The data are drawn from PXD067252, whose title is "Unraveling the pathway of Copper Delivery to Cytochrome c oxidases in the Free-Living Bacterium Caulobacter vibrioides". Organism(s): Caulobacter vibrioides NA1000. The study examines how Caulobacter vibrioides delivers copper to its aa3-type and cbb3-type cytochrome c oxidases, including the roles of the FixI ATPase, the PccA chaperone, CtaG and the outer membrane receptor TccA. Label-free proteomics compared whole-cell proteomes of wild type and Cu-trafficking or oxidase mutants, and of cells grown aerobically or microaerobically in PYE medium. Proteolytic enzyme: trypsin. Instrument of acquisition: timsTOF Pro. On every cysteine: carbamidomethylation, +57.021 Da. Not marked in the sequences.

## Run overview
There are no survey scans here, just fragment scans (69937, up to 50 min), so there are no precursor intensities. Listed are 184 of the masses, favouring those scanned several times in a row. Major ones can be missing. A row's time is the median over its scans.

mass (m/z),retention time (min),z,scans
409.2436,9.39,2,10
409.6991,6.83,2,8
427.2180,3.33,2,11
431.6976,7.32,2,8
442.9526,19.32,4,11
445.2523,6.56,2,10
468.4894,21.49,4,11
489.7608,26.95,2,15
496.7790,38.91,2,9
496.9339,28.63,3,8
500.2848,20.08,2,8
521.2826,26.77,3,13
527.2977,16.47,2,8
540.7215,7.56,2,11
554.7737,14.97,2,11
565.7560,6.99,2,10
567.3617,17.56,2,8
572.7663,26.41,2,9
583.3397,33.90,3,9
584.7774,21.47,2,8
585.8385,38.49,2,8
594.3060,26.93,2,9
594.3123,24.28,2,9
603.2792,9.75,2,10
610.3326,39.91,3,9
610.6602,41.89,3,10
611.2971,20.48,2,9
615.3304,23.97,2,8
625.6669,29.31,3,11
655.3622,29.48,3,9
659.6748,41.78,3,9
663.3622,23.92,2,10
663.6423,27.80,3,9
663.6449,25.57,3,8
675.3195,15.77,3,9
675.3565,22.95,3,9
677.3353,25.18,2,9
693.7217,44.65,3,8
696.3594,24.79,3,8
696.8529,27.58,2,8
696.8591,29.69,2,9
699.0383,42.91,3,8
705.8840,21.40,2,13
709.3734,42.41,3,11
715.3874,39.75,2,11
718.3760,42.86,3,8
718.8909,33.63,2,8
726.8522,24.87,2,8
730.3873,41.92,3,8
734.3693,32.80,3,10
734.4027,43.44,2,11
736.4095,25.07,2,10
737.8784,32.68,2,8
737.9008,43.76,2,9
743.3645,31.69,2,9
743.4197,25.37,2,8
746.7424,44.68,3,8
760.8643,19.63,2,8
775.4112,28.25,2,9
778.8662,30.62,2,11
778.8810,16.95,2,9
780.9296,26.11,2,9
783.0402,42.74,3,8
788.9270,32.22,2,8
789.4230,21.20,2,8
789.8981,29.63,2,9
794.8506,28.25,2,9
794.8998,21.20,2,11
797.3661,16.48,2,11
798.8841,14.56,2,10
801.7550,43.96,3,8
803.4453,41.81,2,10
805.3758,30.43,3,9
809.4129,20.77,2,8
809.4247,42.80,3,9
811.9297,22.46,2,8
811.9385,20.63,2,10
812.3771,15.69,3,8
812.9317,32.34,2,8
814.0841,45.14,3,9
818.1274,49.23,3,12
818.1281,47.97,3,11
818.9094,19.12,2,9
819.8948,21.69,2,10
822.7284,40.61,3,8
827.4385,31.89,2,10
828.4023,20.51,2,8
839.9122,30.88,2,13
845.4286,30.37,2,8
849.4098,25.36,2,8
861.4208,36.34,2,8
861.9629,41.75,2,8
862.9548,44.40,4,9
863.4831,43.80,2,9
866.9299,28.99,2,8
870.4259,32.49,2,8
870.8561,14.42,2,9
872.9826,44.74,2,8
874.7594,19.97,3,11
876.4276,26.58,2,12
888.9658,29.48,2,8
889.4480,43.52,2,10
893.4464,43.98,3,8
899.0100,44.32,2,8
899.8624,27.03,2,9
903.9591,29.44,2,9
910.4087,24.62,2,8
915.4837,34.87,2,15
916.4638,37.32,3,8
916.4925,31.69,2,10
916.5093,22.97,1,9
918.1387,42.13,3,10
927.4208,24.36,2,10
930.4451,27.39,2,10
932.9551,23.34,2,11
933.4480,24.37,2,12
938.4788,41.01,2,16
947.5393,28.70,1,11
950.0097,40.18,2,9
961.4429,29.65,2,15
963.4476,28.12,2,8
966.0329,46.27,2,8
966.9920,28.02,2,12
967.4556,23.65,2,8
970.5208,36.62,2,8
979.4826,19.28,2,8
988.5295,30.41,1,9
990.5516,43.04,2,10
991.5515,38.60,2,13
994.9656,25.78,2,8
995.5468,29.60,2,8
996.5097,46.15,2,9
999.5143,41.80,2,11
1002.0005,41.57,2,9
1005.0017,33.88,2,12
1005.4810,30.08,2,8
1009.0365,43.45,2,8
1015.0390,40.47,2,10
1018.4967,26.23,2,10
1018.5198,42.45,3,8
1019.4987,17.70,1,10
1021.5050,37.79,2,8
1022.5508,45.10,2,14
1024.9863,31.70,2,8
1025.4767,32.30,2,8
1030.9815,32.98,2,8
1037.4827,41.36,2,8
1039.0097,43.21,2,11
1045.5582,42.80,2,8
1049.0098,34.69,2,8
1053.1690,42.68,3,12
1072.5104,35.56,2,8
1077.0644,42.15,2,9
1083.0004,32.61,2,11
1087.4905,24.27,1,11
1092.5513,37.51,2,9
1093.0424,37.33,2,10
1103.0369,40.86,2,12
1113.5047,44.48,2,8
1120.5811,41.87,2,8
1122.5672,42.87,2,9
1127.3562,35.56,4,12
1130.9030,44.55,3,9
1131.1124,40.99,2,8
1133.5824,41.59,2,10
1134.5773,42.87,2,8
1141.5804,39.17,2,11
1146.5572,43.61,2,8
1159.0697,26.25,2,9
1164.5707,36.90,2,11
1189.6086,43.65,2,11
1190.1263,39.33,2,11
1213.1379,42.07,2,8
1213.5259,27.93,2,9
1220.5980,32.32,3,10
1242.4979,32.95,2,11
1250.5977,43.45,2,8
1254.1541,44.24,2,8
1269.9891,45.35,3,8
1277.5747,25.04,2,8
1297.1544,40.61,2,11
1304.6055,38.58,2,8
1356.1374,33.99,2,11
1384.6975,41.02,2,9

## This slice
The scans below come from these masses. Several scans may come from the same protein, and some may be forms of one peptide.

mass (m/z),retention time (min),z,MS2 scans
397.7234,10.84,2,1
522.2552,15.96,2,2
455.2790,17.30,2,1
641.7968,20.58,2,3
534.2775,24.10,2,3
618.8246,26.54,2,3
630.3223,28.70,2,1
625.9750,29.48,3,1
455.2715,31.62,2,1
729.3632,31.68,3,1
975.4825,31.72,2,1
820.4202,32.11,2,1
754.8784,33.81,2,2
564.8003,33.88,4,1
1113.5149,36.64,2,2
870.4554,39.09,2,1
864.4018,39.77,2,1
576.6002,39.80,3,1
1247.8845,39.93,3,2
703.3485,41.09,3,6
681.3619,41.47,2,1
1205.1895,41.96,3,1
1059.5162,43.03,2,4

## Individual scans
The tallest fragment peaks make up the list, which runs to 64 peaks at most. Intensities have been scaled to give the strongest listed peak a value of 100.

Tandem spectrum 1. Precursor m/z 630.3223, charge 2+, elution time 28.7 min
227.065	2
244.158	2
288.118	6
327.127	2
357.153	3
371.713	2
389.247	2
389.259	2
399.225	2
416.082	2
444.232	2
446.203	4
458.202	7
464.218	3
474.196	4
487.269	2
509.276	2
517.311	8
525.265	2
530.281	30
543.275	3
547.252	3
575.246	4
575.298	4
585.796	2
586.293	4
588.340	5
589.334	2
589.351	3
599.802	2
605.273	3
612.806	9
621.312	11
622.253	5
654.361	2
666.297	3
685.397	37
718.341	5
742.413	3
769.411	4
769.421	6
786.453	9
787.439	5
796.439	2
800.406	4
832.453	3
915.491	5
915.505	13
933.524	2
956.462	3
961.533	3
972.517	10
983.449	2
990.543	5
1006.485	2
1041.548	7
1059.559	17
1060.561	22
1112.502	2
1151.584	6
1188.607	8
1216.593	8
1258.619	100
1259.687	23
Hits: {"AES(-h2o)GFTPAQITR": "40%"}
Source protein: 2-oxoacid ferredoxin oxidoreductase Vor (vor, A0A0H3CCR2), if the peptide is right
Explained peaks: 327.127 is b4, 389.247 is y3, 446.203 is a5, 474.196 is b5, 517.311 is y4, 530.281 is y10^2, 547.252 is a6, 575.246 is b6, 585.796 is y11-H2O^2, 586.293 is y11-NH3^2, 588.340 is y5, 621.312 is precursor-H2O^2, 685.397 is y6, 769.421 is y7-NH3, 786.453 is y7, 915.505 is y8-H2O, 933.524 is y8, 972.517 is y9-H2O, 990.543 is y9, 1041.548 is y10-H2O, 1059.559 is y10, 1060.561 is y10 M+1, 1188.607 is y11

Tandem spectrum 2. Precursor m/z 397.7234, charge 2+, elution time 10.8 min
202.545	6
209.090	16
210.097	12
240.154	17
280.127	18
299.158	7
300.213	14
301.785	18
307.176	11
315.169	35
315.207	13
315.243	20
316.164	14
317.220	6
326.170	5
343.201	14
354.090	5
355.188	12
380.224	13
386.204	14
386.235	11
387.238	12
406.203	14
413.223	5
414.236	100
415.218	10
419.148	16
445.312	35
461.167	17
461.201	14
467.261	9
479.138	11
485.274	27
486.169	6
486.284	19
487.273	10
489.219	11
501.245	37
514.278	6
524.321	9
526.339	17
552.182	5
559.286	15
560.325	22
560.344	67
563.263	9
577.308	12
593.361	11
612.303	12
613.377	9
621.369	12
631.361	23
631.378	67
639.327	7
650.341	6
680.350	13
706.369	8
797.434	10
Hits: {"YADKVAK": "99%"}
Source protein: 2-oxoacid ferredoxin oxidoreductase Vor (vor, A0A0H3CCR2)
Explained peaks: 315.169 is internal-ADK, 316.164 is b6-NH3^2, 317.220 is y3, 343.201 is internal-DKV, 414.236 is internal-ADKV, 445.312 is y4, 461.201 is b4-NH3, 559.286 is b5-H2O, 560.344 is y5, 577.308 is b5, 613.377 is y6-H2O, 631.378 is y6

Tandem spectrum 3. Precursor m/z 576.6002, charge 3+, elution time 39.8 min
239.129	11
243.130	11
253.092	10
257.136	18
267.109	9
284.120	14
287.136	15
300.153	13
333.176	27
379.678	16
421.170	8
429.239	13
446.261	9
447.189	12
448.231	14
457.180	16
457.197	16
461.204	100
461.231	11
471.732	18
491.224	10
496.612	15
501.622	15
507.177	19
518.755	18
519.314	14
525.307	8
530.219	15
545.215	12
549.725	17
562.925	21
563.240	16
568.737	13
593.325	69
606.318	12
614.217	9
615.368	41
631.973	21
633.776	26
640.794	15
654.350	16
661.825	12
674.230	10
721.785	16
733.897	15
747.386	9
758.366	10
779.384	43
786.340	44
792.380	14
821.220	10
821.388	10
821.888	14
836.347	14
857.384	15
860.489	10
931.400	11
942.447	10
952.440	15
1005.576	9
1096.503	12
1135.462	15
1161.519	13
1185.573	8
Hits: {"SGDFHEIYADFIDAK": "90%"}
Source protein: Glutamate synthase (NADPH) small chain GltD (gltD, A0A0H3CCY2)
Explained peaks: 300.153 is internal-IDA, 333.176 is y3, 429.239 is y4-NH3, 446.261 is y4, 457.180 is internal-GDFH, 471.732 is y8^2, 593.325 is y5, 779.384 is y7, 786.340 is b7, 792.380 is y13^2, 931.400 is b8-H2O, 942.447 is y8, 1135.462 is b10

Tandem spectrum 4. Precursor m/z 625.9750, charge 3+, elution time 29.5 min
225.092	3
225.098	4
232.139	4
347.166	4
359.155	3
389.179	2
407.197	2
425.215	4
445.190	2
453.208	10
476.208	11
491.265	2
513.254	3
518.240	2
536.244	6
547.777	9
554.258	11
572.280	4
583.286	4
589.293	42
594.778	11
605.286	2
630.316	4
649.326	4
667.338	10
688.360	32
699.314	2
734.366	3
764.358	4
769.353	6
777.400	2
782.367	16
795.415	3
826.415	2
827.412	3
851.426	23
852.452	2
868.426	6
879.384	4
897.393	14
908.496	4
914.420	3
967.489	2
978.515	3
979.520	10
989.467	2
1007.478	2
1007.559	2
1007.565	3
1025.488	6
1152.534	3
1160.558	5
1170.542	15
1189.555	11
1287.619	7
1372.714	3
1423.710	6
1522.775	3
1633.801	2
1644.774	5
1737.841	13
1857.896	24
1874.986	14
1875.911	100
Hits: {"HSEVTLDDKYVLEDGR": "99%"}
Source protein: 2-oxoacid ferredoxin oxidoreductase Vor (vor, A0A0H3CCR2)
Explained peaks: 225.098 is b2, 232.139 is y2, 347.166 is y3, 359.155 is internal-DDK, 425.215 is a4, 445.190 is internal-TLDD, 453.208 is b4, 476.208 is y4, 513.254 is b9^2, 536.244 is b5-H2O, 547.777 is y9^2, 554.258 is b5, 589.293 is y5, 594.778 is b10^2, 605.286 is y10^2, 649.326 is b6-H2O, 667.338 is b6, 688.360 is y6, 764.358 is b7-H2O, 782.367 is b7, 826.415 is y14^2, 851.426 is y7, 879.384 is b8-H2O, 897.393 is b8, 979.520 is y8, 1007.478 is b9-H2O, 1025.488 is b9, 1170.542 is b10-H2O, 1287.619 is b11, 1423.710 is y12, 1522.775 is y13, 1633.801 is y14-H2O, 1644.774 is b14, 1875.911 is precursor
Likely also present: KRPYYSIVVADSHSPR (3+), giving 769.353 is y7, 795.415 is b6, 868.426 is y8, 908.496 is b7, 967.489 is y9, 1007.565 is b8

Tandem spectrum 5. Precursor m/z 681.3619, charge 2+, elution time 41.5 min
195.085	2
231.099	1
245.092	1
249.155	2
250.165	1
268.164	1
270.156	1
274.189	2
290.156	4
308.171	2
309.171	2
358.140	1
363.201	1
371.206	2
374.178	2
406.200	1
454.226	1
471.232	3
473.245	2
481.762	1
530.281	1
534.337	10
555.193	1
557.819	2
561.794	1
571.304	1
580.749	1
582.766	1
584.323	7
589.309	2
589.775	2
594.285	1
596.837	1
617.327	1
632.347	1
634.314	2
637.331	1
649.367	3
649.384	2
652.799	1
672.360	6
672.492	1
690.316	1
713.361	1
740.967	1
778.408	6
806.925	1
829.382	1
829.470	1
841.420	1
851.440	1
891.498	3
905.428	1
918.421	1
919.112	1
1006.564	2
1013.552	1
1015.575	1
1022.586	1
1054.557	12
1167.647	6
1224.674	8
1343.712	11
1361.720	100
Hits: {"HGIYLEDLFVR": "99%"}
Source protein: Acetyltransferase (CCNA_00407, A0A0H3C5T4)
Explained peaks: 195.085 is b2, 274.189 is y2, 290.156 is b3-H2O, 308.171 is b3, 406.200 is internal-YLE, 471.232 is b4, 534.337 is y4, 584.323 is b5, 632.347 is y5-NH3, 649.367 is y5, 672.360 is precursor-H2O^2, 713.361 is b6, 778.408 is y6, 891.498 is y7, 1054.557 is y8, 1167.647 is y9, 1224.674 is y10, 1361.720 is precursor

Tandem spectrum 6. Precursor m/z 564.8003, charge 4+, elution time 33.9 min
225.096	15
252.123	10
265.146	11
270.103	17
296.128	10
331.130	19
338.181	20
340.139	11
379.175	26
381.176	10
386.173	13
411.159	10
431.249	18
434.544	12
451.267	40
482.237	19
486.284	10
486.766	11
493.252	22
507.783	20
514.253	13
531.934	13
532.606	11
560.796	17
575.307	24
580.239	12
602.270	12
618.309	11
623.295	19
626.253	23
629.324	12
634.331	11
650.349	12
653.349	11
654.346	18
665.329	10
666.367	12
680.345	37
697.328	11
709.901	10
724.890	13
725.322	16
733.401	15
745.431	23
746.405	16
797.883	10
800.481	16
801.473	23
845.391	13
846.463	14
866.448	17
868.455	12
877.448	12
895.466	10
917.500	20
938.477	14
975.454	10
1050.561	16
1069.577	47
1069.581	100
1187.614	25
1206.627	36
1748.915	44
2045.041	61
Hits: {"LVSAHSNEVLHPGDHVLLYR": "99%"}
Source protein: Phosphohydrolase, MutT-nudix family (CCNA_00423, A0A0H3C5V5)
Explained peaks: 338.181 is y2, 451.267 is y3, 486.766 is y8^2, 531.934 is b15^3, 629.324 is y16^3, 634.331 is b12-NH3^2, 709.901 is y12^2, 800.481 is y6, 866.448 is y15-NH3^2, 1050.561 is b10, 1069.577 is y9, 1187.614 is b11, 1206.627 is y10, 1748.915 is y15

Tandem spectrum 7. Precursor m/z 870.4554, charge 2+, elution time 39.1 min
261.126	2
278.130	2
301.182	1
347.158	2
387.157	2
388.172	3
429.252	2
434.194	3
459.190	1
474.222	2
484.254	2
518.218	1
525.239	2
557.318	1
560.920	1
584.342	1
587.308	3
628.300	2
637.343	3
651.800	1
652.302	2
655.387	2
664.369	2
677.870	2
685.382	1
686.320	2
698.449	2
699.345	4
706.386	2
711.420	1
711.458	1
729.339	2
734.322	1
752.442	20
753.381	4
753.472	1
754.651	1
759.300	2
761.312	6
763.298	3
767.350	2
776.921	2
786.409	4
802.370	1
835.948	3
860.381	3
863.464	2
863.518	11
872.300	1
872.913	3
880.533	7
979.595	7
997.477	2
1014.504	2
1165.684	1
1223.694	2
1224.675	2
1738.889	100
Hits: {"AWEMGWVKPLAAGPAR": "90%"}
Source protein: Glutamate synthase (NADPH) small chain GltD (gltD, A0A0H3CCY2)
Explained peaks: 655.387 is y7, 699.345 is b13^2, 752.442 is y8, 761.312 is b6, 860.381 is b7, 863.518 is y9-NH3, 880.533 is y9, 979.595 is y10, 1165.684 is y11

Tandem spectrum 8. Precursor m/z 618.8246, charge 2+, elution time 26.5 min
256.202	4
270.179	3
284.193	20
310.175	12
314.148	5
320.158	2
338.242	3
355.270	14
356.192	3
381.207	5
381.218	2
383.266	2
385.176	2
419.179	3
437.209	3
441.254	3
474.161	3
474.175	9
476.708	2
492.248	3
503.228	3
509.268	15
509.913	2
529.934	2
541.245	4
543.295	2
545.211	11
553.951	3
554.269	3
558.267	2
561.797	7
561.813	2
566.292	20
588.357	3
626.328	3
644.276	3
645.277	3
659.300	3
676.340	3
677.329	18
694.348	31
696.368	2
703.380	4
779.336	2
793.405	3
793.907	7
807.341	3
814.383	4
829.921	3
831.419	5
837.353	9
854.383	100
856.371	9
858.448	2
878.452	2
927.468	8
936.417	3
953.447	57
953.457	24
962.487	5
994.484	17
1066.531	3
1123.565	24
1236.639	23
Hits: {"LGIVCQGQAYK": "99%"}
Source protein: 2-oxoacid ferredoxin oxidoreductase Vor (vor, A0A0H3CCR2)
Explained peaks: 256.202 is a3, 270.179 is internal-GIV, 284.193 is b3, 310.175 is y2, 314.148 is internal-QGQ, 355.270 is a4, 381.218 is y3, 383.266 is b4, 419.179 is y7-NH3^2, 474.175 is internal-CQGQ, 492.248 is y4-NH3, 509.268 is y4, 543.295 is b5, 566.292 is y5, 677.329 is y6-NH3, 694.348 is y6, 837.353 is y7-NH3, 854.383 is y7, 927.468 is b9, 936.417 is y8-NH3, 953.447 is y8, 1066.531 is y9, 1123.565 is y10, 1236.639 is precursor

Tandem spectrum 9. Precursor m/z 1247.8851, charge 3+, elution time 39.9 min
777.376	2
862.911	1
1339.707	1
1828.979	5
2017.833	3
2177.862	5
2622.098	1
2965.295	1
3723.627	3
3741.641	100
Hits: {"KINQSSCNQDYSCVEGFCPSFITLEGAESAQSK": "60%"}
Source protein: 2-oxoacid ferredoxin oxidoreductase Vor (vor, A0A0H3CCR2), if the peptide is right
Explained peaks: 777.376 is y8, 862.911 is y16^2, 2017.833 is b17, 2177.862 is b18, 2622.098 is b22, 2965.295 is b25, 3741.641 is precursor

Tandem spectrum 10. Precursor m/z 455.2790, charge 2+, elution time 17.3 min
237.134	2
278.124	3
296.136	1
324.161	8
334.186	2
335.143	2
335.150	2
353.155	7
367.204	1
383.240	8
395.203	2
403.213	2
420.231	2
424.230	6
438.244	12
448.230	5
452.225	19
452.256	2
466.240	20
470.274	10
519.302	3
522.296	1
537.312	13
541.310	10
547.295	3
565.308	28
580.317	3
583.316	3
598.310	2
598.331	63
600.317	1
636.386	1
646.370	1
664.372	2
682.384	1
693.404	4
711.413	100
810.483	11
Hits: {"VVLGASHVK": "99%"}
Source protein: 2-oxoacid ferredoxin oxidoreductase Vor (vor, A0A0H3CCR2)
Explained peaks: 237.134 is internal-HV, 278.124 is internal-ASH-H2O, 296.136 is internal-ASH, 353.155 is internal-GASH, 383.240 is y3, 395.203 is internal-ASHV, 470.274 is y4, 541.310 is y5, 580.317 is y6-H2O, 598.331 is y6, 636.386 is a7, 646.370 is b7-H2O, 664.372 is b7, 693.404 is y7-H2O, 711.413 is y7, 810.483 is y8

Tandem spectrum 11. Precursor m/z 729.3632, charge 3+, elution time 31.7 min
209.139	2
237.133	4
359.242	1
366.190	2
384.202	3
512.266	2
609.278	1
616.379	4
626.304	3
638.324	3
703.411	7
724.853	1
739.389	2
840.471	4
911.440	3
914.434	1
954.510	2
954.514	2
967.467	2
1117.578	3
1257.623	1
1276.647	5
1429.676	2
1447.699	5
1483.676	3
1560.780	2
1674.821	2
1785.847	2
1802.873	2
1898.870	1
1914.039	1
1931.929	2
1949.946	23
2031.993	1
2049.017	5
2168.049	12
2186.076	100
Hits: {"HVFQNLGDGTYNHSGSLAIR": "99%"}
Source protein: 2-oxoacid ferredoxin oxidoreductase Vor (vor, A0A0H3CCR2)
Explained peaks: 209.139 is a2, 237.133 is b2, 359.242 is y3, 366.190 is b3-H2O, 384.202 is b3, 512.266 is b4, 609.278 is b5-NH3, 616.379 is y6, 626.304 is b5, 638.324 is y12^2, 703.411 is y7, 739.389 is b6, 840.471 is y8, 911.440 is b8, 914.434 is b17^2, 954.510 is y9, 1117.578 is y10, 1257.623 is y12-H2O, 1429.676 is y14-H2O, 1447.699 is y14, 1483.676 is b13, 1560.780 is y15, 1674.821 is y16, 1785.847 is y17-NH3, 1802.873 is y17, 1898.870 is b18, 1931.929 is y18-H2O, 1949.946 is y18, 2031.993 is y19-NH3, 2049.017 is y19, 2186.076 is precursor

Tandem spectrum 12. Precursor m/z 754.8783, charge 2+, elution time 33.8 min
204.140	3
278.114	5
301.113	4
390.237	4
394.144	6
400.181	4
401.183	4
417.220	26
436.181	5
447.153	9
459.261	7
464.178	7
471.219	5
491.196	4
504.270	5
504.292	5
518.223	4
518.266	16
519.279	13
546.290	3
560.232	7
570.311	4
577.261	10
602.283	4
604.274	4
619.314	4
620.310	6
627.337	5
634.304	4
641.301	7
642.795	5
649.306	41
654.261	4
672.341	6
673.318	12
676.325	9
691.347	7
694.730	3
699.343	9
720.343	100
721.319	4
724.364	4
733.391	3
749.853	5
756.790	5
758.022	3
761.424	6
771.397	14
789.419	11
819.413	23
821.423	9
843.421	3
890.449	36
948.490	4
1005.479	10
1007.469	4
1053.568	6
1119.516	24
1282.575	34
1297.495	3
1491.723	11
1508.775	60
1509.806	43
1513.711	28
Hits: {"LLYNDAVAMTGGQR": "99%"}
Source protein: 2-oxoacid ferredoxin oxidoreductase Vor (vor, A0A0H3CCR2)
Explained peaks: 278.114 is internal-YN, 301.113 is internal-NDA, 390.237 is b3, 400.181 is internal-NDAV, 417.220 is y4, 464.178 is internal-YNDA, 518.266 is y5, 602.283 is b5-NH3, 619.314 is b5, 649.306 is y6, 672.341 is b6-H2O, 673.318 is b6-NH3, 720.343 is y7, 771.397 is b7-H2O, 789.419 is b7, 819.413 is y8, 843.421 is b8-NH3, 890.449 is y9, 1005.479 is y10, 1119.516 is y11, 1282.575 is y12

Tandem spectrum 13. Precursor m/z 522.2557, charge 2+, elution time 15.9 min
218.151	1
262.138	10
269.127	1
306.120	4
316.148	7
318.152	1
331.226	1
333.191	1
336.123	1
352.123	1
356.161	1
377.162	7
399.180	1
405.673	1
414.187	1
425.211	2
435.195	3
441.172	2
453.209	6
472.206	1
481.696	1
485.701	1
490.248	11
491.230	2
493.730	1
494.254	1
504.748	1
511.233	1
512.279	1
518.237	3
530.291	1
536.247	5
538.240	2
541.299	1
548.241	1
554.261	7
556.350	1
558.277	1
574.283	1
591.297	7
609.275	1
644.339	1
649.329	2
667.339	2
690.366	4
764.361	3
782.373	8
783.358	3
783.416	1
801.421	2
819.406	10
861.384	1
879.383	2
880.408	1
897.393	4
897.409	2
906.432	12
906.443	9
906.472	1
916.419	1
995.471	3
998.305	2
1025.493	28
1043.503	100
Against scan 4, this peptide measures about 832.41 Da lighter. Shared peaks include scan 4's b4, b5, b6, b7 and b8. Moved by the same mass: scan 4's y12 to 591.297 (y5 here), y13 to 690.366 (y6 here).
Hits: {"HSEVTLDDK": "99%"}
Source protein: 2-oxoacid ferredoxin oxidoreductase Vor (vor, A0A0H3CCR2)
Explained peaks: 262.138 is y2, 316.148 is internal-SEV, 377.162 is y3, 425.211 is a4, 435.195 is b4-H2O, 453.209 is b4, 490.248 is y4, 536.247 is b5-H2O, 554.261 is b5, 591.297 is y5, 649.329 is b6-H2O, 667.339 is b6, 690.366 is y6, 764.361 is b7-H2O, 782.373 is b7, 819.406 is y7, 879.383 is b8-H2O, 897.393 is b8, 906.443 is y8, 1043.503 is precursor

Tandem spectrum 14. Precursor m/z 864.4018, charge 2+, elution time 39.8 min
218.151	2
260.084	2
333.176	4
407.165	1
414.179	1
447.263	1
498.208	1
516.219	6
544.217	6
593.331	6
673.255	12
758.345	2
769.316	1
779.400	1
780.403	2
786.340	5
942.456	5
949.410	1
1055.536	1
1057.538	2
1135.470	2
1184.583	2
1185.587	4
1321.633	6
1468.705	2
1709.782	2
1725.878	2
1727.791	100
The same neutral mass as scan 3, in a different charge state and at about the same time. The peaks in common include that scan's b7, b10, y3, y5, y7 and y8.
Hits: {"SGDFHEIYADFIDAK": "99%"}
Source protein: Glutamate synthase (NADPH) small chain GltD (gltD, A0A0H3CCY2)
Explained peaks: 218.151 is y2, 260.084 is b3, 333.176 is y3, 414.179 is internal-FHE, 516.219 is a5, 544.217 is b5, 593.331 is y5, 673.255 is b6, 758.345 is a7, 779.400 is y7, 786.340 is b7, 942.456 is y8, 949.410 is b8, 1055.536 is y9, 1135.470 is b10, 1184.583 is y10, 1321.633 is y11, 1468.705 is y12, 1727.791 is precursor

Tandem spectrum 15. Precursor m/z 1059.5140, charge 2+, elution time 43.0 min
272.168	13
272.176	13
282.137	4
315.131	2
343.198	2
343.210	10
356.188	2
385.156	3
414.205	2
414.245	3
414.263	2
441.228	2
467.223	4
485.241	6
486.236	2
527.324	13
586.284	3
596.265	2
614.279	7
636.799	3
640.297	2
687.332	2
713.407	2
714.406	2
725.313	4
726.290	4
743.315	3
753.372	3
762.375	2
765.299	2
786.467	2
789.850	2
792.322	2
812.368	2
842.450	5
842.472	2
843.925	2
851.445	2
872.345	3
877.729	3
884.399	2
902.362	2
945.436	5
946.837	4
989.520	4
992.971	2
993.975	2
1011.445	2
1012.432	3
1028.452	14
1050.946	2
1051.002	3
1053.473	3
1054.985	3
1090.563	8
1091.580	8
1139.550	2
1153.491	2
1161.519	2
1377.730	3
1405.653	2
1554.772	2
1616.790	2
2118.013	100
Hits: {"EVANAEEEGVTFEWLAAPR": "99%"}
Source protein: Glutamate synthase (NADPH) small chain GltD (gltD, A0A0H3CCY2)
Explained peaks: 272.168 is y2, 315.131 is internal-NAE, 343.210 is y3, 414.205 is b4, 414.245 is y4, 467.223 is b5-H2O, 485.241 is b5, 527.324 is y5, 586.284 is a6, 596.265 is b6-H2O, 614.279 is b6, 713.407 is y6, 725.313 is b7-H2O, 726.290 is b7-NH3, 743.315 is b7, 842.450 is y7, 843.925 is y15-H2O^2, 945.436 is y17^2, 989.520 is y8, 1011.445 is b10-NH3, 1028.452 is b10, 1051.002 is precursor-NH3^2, 1090.563 is y9, 1616.790 is y14-NH3, 2118.013 is precursor

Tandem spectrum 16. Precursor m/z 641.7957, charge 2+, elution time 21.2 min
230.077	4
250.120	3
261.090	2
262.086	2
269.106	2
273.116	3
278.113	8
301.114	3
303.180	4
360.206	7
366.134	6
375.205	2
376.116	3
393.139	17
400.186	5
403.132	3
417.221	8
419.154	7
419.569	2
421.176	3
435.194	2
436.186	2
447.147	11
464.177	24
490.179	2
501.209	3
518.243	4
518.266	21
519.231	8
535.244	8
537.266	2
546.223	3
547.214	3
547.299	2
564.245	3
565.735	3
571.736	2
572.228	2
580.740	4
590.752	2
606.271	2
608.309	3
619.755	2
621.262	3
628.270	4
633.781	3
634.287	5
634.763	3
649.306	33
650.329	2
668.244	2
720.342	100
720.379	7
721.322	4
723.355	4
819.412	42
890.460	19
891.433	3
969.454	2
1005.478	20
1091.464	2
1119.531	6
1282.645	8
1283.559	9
Against scan 12, the neutral mass is about 226.17 Da lighter. Shared peaks include that scan's y4, y5, y6, y7, y8, y9, y10 and y11. Shifted by that mass: that scan's b5 to 393.139 (b3 here).
Hits: {"YNDAVAMTGGQR": "99%"}
Source protein: 2-oxoacid ferredoxin oxidoreductase Vor (vor, A0A0H3CCR2)
Explained peaks: 230.077 is internal-ND, 250.120 is a2, 261.090 is b2-NH3, 278.113 is b2, 301.114 is internal-NDA, 303.180 is y2, 376.116 is b3-NH3, 393.139 is b3, 400.186 is y4-NH3, 417.221 is y4, 447.147 is b4-NH3, 464.177 is b4, 518.266 is y5, 546.223 is b5-NH3, 634.287 is b6, 649.306 is y6, 720.342 is y7, 819.412 is y8, 890.460 is y9, 1005.478 is y10, 1119.531 is y11

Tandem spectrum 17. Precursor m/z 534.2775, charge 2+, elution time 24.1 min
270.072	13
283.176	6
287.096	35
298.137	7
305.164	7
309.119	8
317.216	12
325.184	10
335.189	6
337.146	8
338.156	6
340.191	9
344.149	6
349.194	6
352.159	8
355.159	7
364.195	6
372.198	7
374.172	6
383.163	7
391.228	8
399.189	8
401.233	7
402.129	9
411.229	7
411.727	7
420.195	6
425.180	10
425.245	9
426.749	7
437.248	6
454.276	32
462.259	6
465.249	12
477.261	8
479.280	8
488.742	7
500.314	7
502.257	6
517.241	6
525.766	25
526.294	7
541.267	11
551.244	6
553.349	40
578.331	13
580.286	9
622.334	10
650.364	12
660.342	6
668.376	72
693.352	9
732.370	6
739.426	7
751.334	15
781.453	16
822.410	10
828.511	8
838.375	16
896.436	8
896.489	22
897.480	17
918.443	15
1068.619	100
Hits: none found

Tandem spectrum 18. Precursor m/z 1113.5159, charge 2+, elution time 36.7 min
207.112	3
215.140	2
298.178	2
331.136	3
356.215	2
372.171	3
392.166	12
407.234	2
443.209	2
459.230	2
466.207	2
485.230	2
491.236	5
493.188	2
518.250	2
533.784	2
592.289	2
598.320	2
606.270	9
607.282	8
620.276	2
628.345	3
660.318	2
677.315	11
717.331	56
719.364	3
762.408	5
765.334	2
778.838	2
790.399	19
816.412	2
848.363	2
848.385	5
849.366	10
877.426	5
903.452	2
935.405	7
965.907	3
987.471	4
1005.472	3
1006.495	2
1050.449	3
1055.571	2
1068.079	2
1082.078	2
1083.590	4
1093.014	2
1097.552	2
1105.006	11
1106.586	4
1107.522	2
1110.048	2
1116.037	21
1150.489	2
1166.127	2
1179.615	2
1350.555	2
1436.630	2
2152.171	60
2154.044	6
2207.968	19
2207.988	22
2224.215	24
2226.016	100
Hits: {"LEEAYALSQATNSMPEVCGR": "99%"}
Source protein: Glutamate synthase (NADPH) small chain GltD (gltD, A0A0H3CCY2)
Explained peaks: 215.140 is a2, 372.171 is b3, 392.166 is y3, 443.209 is b4, 491.236 is y4, 493.188 is internal-EEAY, 606.270 is b5, 620.276 is y5, 677.315 is b6, 717.331 is y6, 790.399 is b7, 848.385 is y7, 877.426 is b8, 935.405 is y8, 987.471 is b9-H2O, 1005.472 is b9, 1105.006 is precursor-NH3^2, 1150.489 is y10, 1436.630 is y13

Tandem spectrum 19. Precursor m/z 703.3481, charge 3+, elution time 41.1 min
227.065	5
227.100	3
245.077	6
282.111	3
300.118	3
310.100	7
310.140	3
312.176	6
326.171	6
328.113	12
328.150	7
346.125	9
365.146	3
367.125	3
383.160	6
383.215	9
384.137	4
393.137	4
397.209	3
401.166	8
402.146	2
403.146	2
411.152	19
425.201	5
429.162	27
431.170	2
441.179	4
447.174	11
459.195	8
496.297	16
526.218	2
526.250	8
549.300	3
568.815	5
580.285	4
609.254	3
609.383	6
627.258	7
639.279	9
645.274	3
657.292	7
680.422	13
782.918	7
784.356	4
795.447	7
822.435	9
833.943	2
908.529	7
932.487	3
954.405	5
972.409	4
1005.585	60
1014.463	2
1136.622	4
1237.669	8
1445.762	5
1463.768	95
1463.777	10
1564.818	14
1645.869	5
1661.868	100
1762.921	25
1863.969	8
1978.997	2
Hits: {"EDTTPTPETMPLDALIAHR": "99%"}
Source protein: 2-oxoacid ferredoxin oxidoreductase Vor (vor, A0A0H3CCR2)
Explained peaks: 227.065 is b2-H2O, 245.077 is b2, 310.140 is internal-TPE-H2O, 312.176 is y2, 326.171 is internal-PLD, 328.113 is b3-H2O, 328.150 is internal-TPE, 346.125 is b3, 383.215 is y3, 397.209 is internal-TPTP, 425.201 is internal-PTPE, 429.162 is b4-H2O, 447.174 is b4, 496.297 is y4, 526.218 is b5-H2O, 526.250 is internal-PTPET, 568.815 is y10^2, 609.383 is y5, 627.258 is b6-H2O, 645.274 is b6, 657.292 is internal-PTPETM, 680.422 is y6, 782.918 is y14^2, 795.447 is y7, 822.435 is y15-H2O^2, 908.529 is y8, 932.487 is y17^2, 954.405 is b9-H2O, 972.409 is b9, 1005.585 is y9, 1136.622 is y10, 1237.669 is y11, 1445.762 is y13-H2O, 1463.768 is y13, 1564.818 is y14, 1661.868 is y15, 1762.921 is y16, 1863.969 is y17, 1978.997 is y18

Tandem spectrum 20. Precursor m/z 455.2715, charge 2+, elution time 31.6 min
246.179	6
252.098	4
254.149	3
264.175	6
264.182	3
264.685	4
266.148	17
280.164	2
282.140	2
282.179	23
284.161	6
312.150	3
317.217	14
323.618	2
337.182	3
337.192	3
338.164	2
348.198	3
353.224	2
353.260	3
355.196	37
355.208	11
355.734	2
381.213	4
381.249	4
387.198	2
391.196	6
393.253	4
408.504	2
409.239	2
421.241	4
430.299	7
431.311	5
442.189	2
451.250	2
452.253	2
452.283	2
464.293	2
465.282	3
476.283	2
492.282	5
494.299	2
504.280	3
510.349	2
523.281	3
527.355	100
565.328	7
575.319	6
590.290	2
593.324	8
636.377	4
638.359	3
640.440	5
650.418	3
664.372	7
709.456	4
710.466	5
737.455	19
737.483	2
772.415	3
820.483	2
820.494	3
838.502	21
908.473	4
Hits: {"AES(-h2o)LPLAVK": "65%", "AE(-h2o)SLPLAVK": "25%"}
Source protein: 2-oxoacid ferredoxin oxidoreductase Vor (vor, A0A0H3CCR2)
Explained peaks under the best match: 246.179 is y2, 252.098 is b3-H2O, 264.182 is y5^2, 280.164 is internal-S(-h2o)LP, 282.179 is internal-PLA, 317.217 is y3, 381.249 is internal-PLAV, 430.299 is y4, 527.355 is y5, 565.328 is a6, 575.319 is b6-H2O, 593.324 is b6, 640.440 is y6, 664.372 is b7, 709.456 is y7, 820.494 is y8-H2O, 838.502 is y8

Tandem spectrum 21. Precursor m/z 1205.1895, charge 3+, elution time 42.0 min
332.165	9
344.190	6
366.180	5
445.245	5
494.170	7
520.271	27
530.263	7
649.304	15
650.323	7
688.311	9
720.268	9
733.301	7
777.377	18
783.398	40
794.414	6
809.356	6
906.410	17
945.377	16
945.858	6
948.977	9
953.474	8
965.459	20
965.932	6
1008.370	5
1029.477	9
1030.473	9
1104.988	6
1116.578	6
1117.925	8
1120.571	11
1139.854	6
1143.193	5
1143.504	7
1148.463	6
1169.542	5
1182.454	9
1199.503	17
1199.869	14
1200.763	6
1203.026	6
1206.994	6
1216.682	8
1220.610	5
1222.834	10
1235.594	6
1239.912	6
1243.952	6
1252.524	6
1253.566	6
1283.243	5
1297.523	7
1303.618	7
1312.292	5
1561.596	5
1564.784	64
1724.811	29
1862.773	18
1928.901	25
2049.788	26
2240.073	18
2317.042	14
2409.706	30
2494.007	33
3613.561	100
Hits: {"INQSSCNQDYSCVEGFCPSFITLEGAESAQSK": "90%"}
Source protein: 2-oxoacid ferredoxin oxidoreductase Vor (vor, A0A0H3CCR2)
Explained peaks: 344.190 is y3-H2O, 445.245 is internal-PSFI, 494.170 is internal-EGFC, 520.271 is y5, 777.377 is y8, 906.410 is y9, 1029.477 is y19^2, 1199.503 is precursor-NH3^3, 1564.784 is y15, 1724.811 is y16, 1928.901 is y18, 2049.788 is b17, 2317.042 is y21, 2494.007 is b21, 3613.561 is precursor

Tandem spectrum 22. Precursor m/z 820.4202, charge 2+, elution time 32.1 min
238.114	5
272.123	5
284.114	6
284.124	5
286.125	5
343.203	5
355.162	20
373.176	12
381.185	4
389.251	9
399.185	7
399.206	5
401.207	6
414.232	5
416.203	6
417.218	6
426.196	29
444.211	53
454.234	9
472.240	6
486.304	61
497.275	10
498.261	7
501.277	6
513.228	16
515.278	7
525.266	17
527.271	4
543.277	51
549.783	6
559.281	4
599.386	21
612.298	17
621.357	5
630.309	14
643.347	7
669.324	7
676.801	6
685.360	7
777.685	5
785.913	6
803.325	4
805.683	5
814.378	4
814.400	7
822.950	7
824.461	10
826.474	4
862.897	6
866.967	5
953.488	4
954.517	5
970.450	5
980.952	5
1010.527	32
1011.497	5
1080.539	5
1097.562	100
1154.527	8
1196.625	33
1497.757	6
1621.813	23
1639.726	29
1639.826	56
Hits: {"AAETAVSGED(-h2o)GALPLTR": "75%", "AAETAVSGE(-h2o)DGALPLTR": "10%"}
Source protein: 2-oxoacid ferredoxin oxidoreductase Vor (vor, A0A0H3CCR2)
Explained peaks under the best match: 272.123 is b3, 355.162 is b4-H2O, 373.176 is b4, 389.251 is y3, 426.196 is b5-H2O, 444.211 is b5, 486.304 is y4, 515.278 is a6, 525.266 is b6-H2O, 543.277 is b6, 599.386 is y5, 612.298 is b7-H2O, 630.309 is b7, 669.324 is b8-H2O, 824.461 is y8, 1010.527 is y10, 1080.539 is y11-NH3, 1097.562 is y11, 1154.527 is b13, 1196.625 is y12, 1497.757 is y15, 1639.826 is precursor

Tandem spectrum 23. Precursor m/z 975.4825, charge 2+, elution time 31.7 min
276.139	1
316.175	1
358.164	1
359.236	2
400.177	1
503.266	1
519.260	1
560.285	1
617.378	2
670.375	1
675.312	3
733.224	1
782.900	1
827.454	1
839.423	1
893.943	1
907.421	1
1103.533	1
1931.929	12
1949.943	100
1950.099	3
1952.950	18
Compared with scan 11, this peptide measures about 236.12 Da lighter. Shared peaks include that scan's y3. Shifted by that mass: scan 11's b6 to 503.266 (b4 here), b8 to 675.312 (b6 here).
Hits: {"FQNLGDGTYNHSGSLAIR": "80%"}
Source protein: 2-oxoacid ferredoxin oxidoreductase Vor (vor, A0A0H3CCR2), if the peptide is right
Explained peaks: 276.139 is b2, 359.236 is y3, 503.266 is b4, 560.285 is b5, 675.312 is b6, 1949.943 is precursor

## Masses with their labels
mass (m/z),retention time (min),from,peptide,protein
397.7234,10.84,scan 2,YADKVAK,vor
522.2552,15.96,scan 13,HSEVTLDDK,vor
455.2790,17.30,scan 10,VVLGASHVK,vor
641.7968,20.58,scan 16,YNDAVAMTGGQR,vor
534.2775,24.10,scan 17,unlabelled,-
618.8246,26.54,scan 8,LGIVCQGQAYK,vor
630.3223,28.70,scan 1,AES(-h2o)GFTPAQITR (only a guess),"vor, if the peptide is right"
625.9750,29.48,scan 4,HSEVTLDDKYVLEDGR,vor
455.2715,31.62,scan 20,AES(-h2o)LPLAVK (site uncertain),vor
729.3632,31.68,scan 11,HVFQNLGDGTYNHSGSLAIR,vor
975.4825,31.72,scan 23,FQNLGDGTYNHSGSLAIR (uncertain),"vor, if the peptide is right"
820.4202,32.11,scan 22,AAETAVSGED(-h2o)GALPLTR (site uncertain),vor
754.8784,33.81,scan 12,LLYNDAVAMTGGQR,vor
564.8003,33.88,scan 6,LVSAHSNEVLHPGDHVLLYR,"Phosphohydrolase, MutT-nudix family (A0A0H3C5V5)"
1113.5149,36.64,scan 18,LEEAYALSQATNSMPEVCGR,gltD
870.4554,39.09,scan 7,AWEMGWVKPLAAGPAR,gltD
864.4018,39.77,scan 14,SGDFHEIYADFIDAK,gltD
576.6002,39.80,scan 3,SGDFHEIYADFIDAK,gltD
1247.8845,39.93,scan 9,KINQSSCNQDYSCVEGFCPSFITLEGAESAQSK (uncertain),"vor, if the peptide is right"
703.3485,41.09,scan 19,EDTTPTPETMPLDALIAHR,vor
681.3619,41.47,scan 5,HGIYLEDLFVR,Acetyltransferase (A0A0H3C5T4)
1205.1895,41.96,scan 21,INQSSCNQDYSCVEGFCPSFITLEGAESAQSK,vor
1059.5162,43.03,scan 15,EVANAEEEGVTFEWLAAPR,gltD

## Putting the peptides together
- Scans 2, 4, 8, 10, 11, 12, 13, 16, 19, 20, 21 and 22: 12 peptides of 2-oxoacid ferredoxin oxidoreductase Vor (vor, A0A0H3CCR2). These scans cover residues 3-18, 268-276, 282-292, 494-513, 526-539, 666-697, 926-944, 960-966, 969-985 and 1103-1111 of its 1146 residues. Scans 1, 9 and 23 may belong here too.
- Scans 3, 7, 14, 15 and 18: 4 peptides of Glutamate synthase (NADPH) small chain GltD (gltD, A0A0H3CCY2). These scans cover residues 25-39, 77-96, 131-146 and 333-351 of its 481 residues.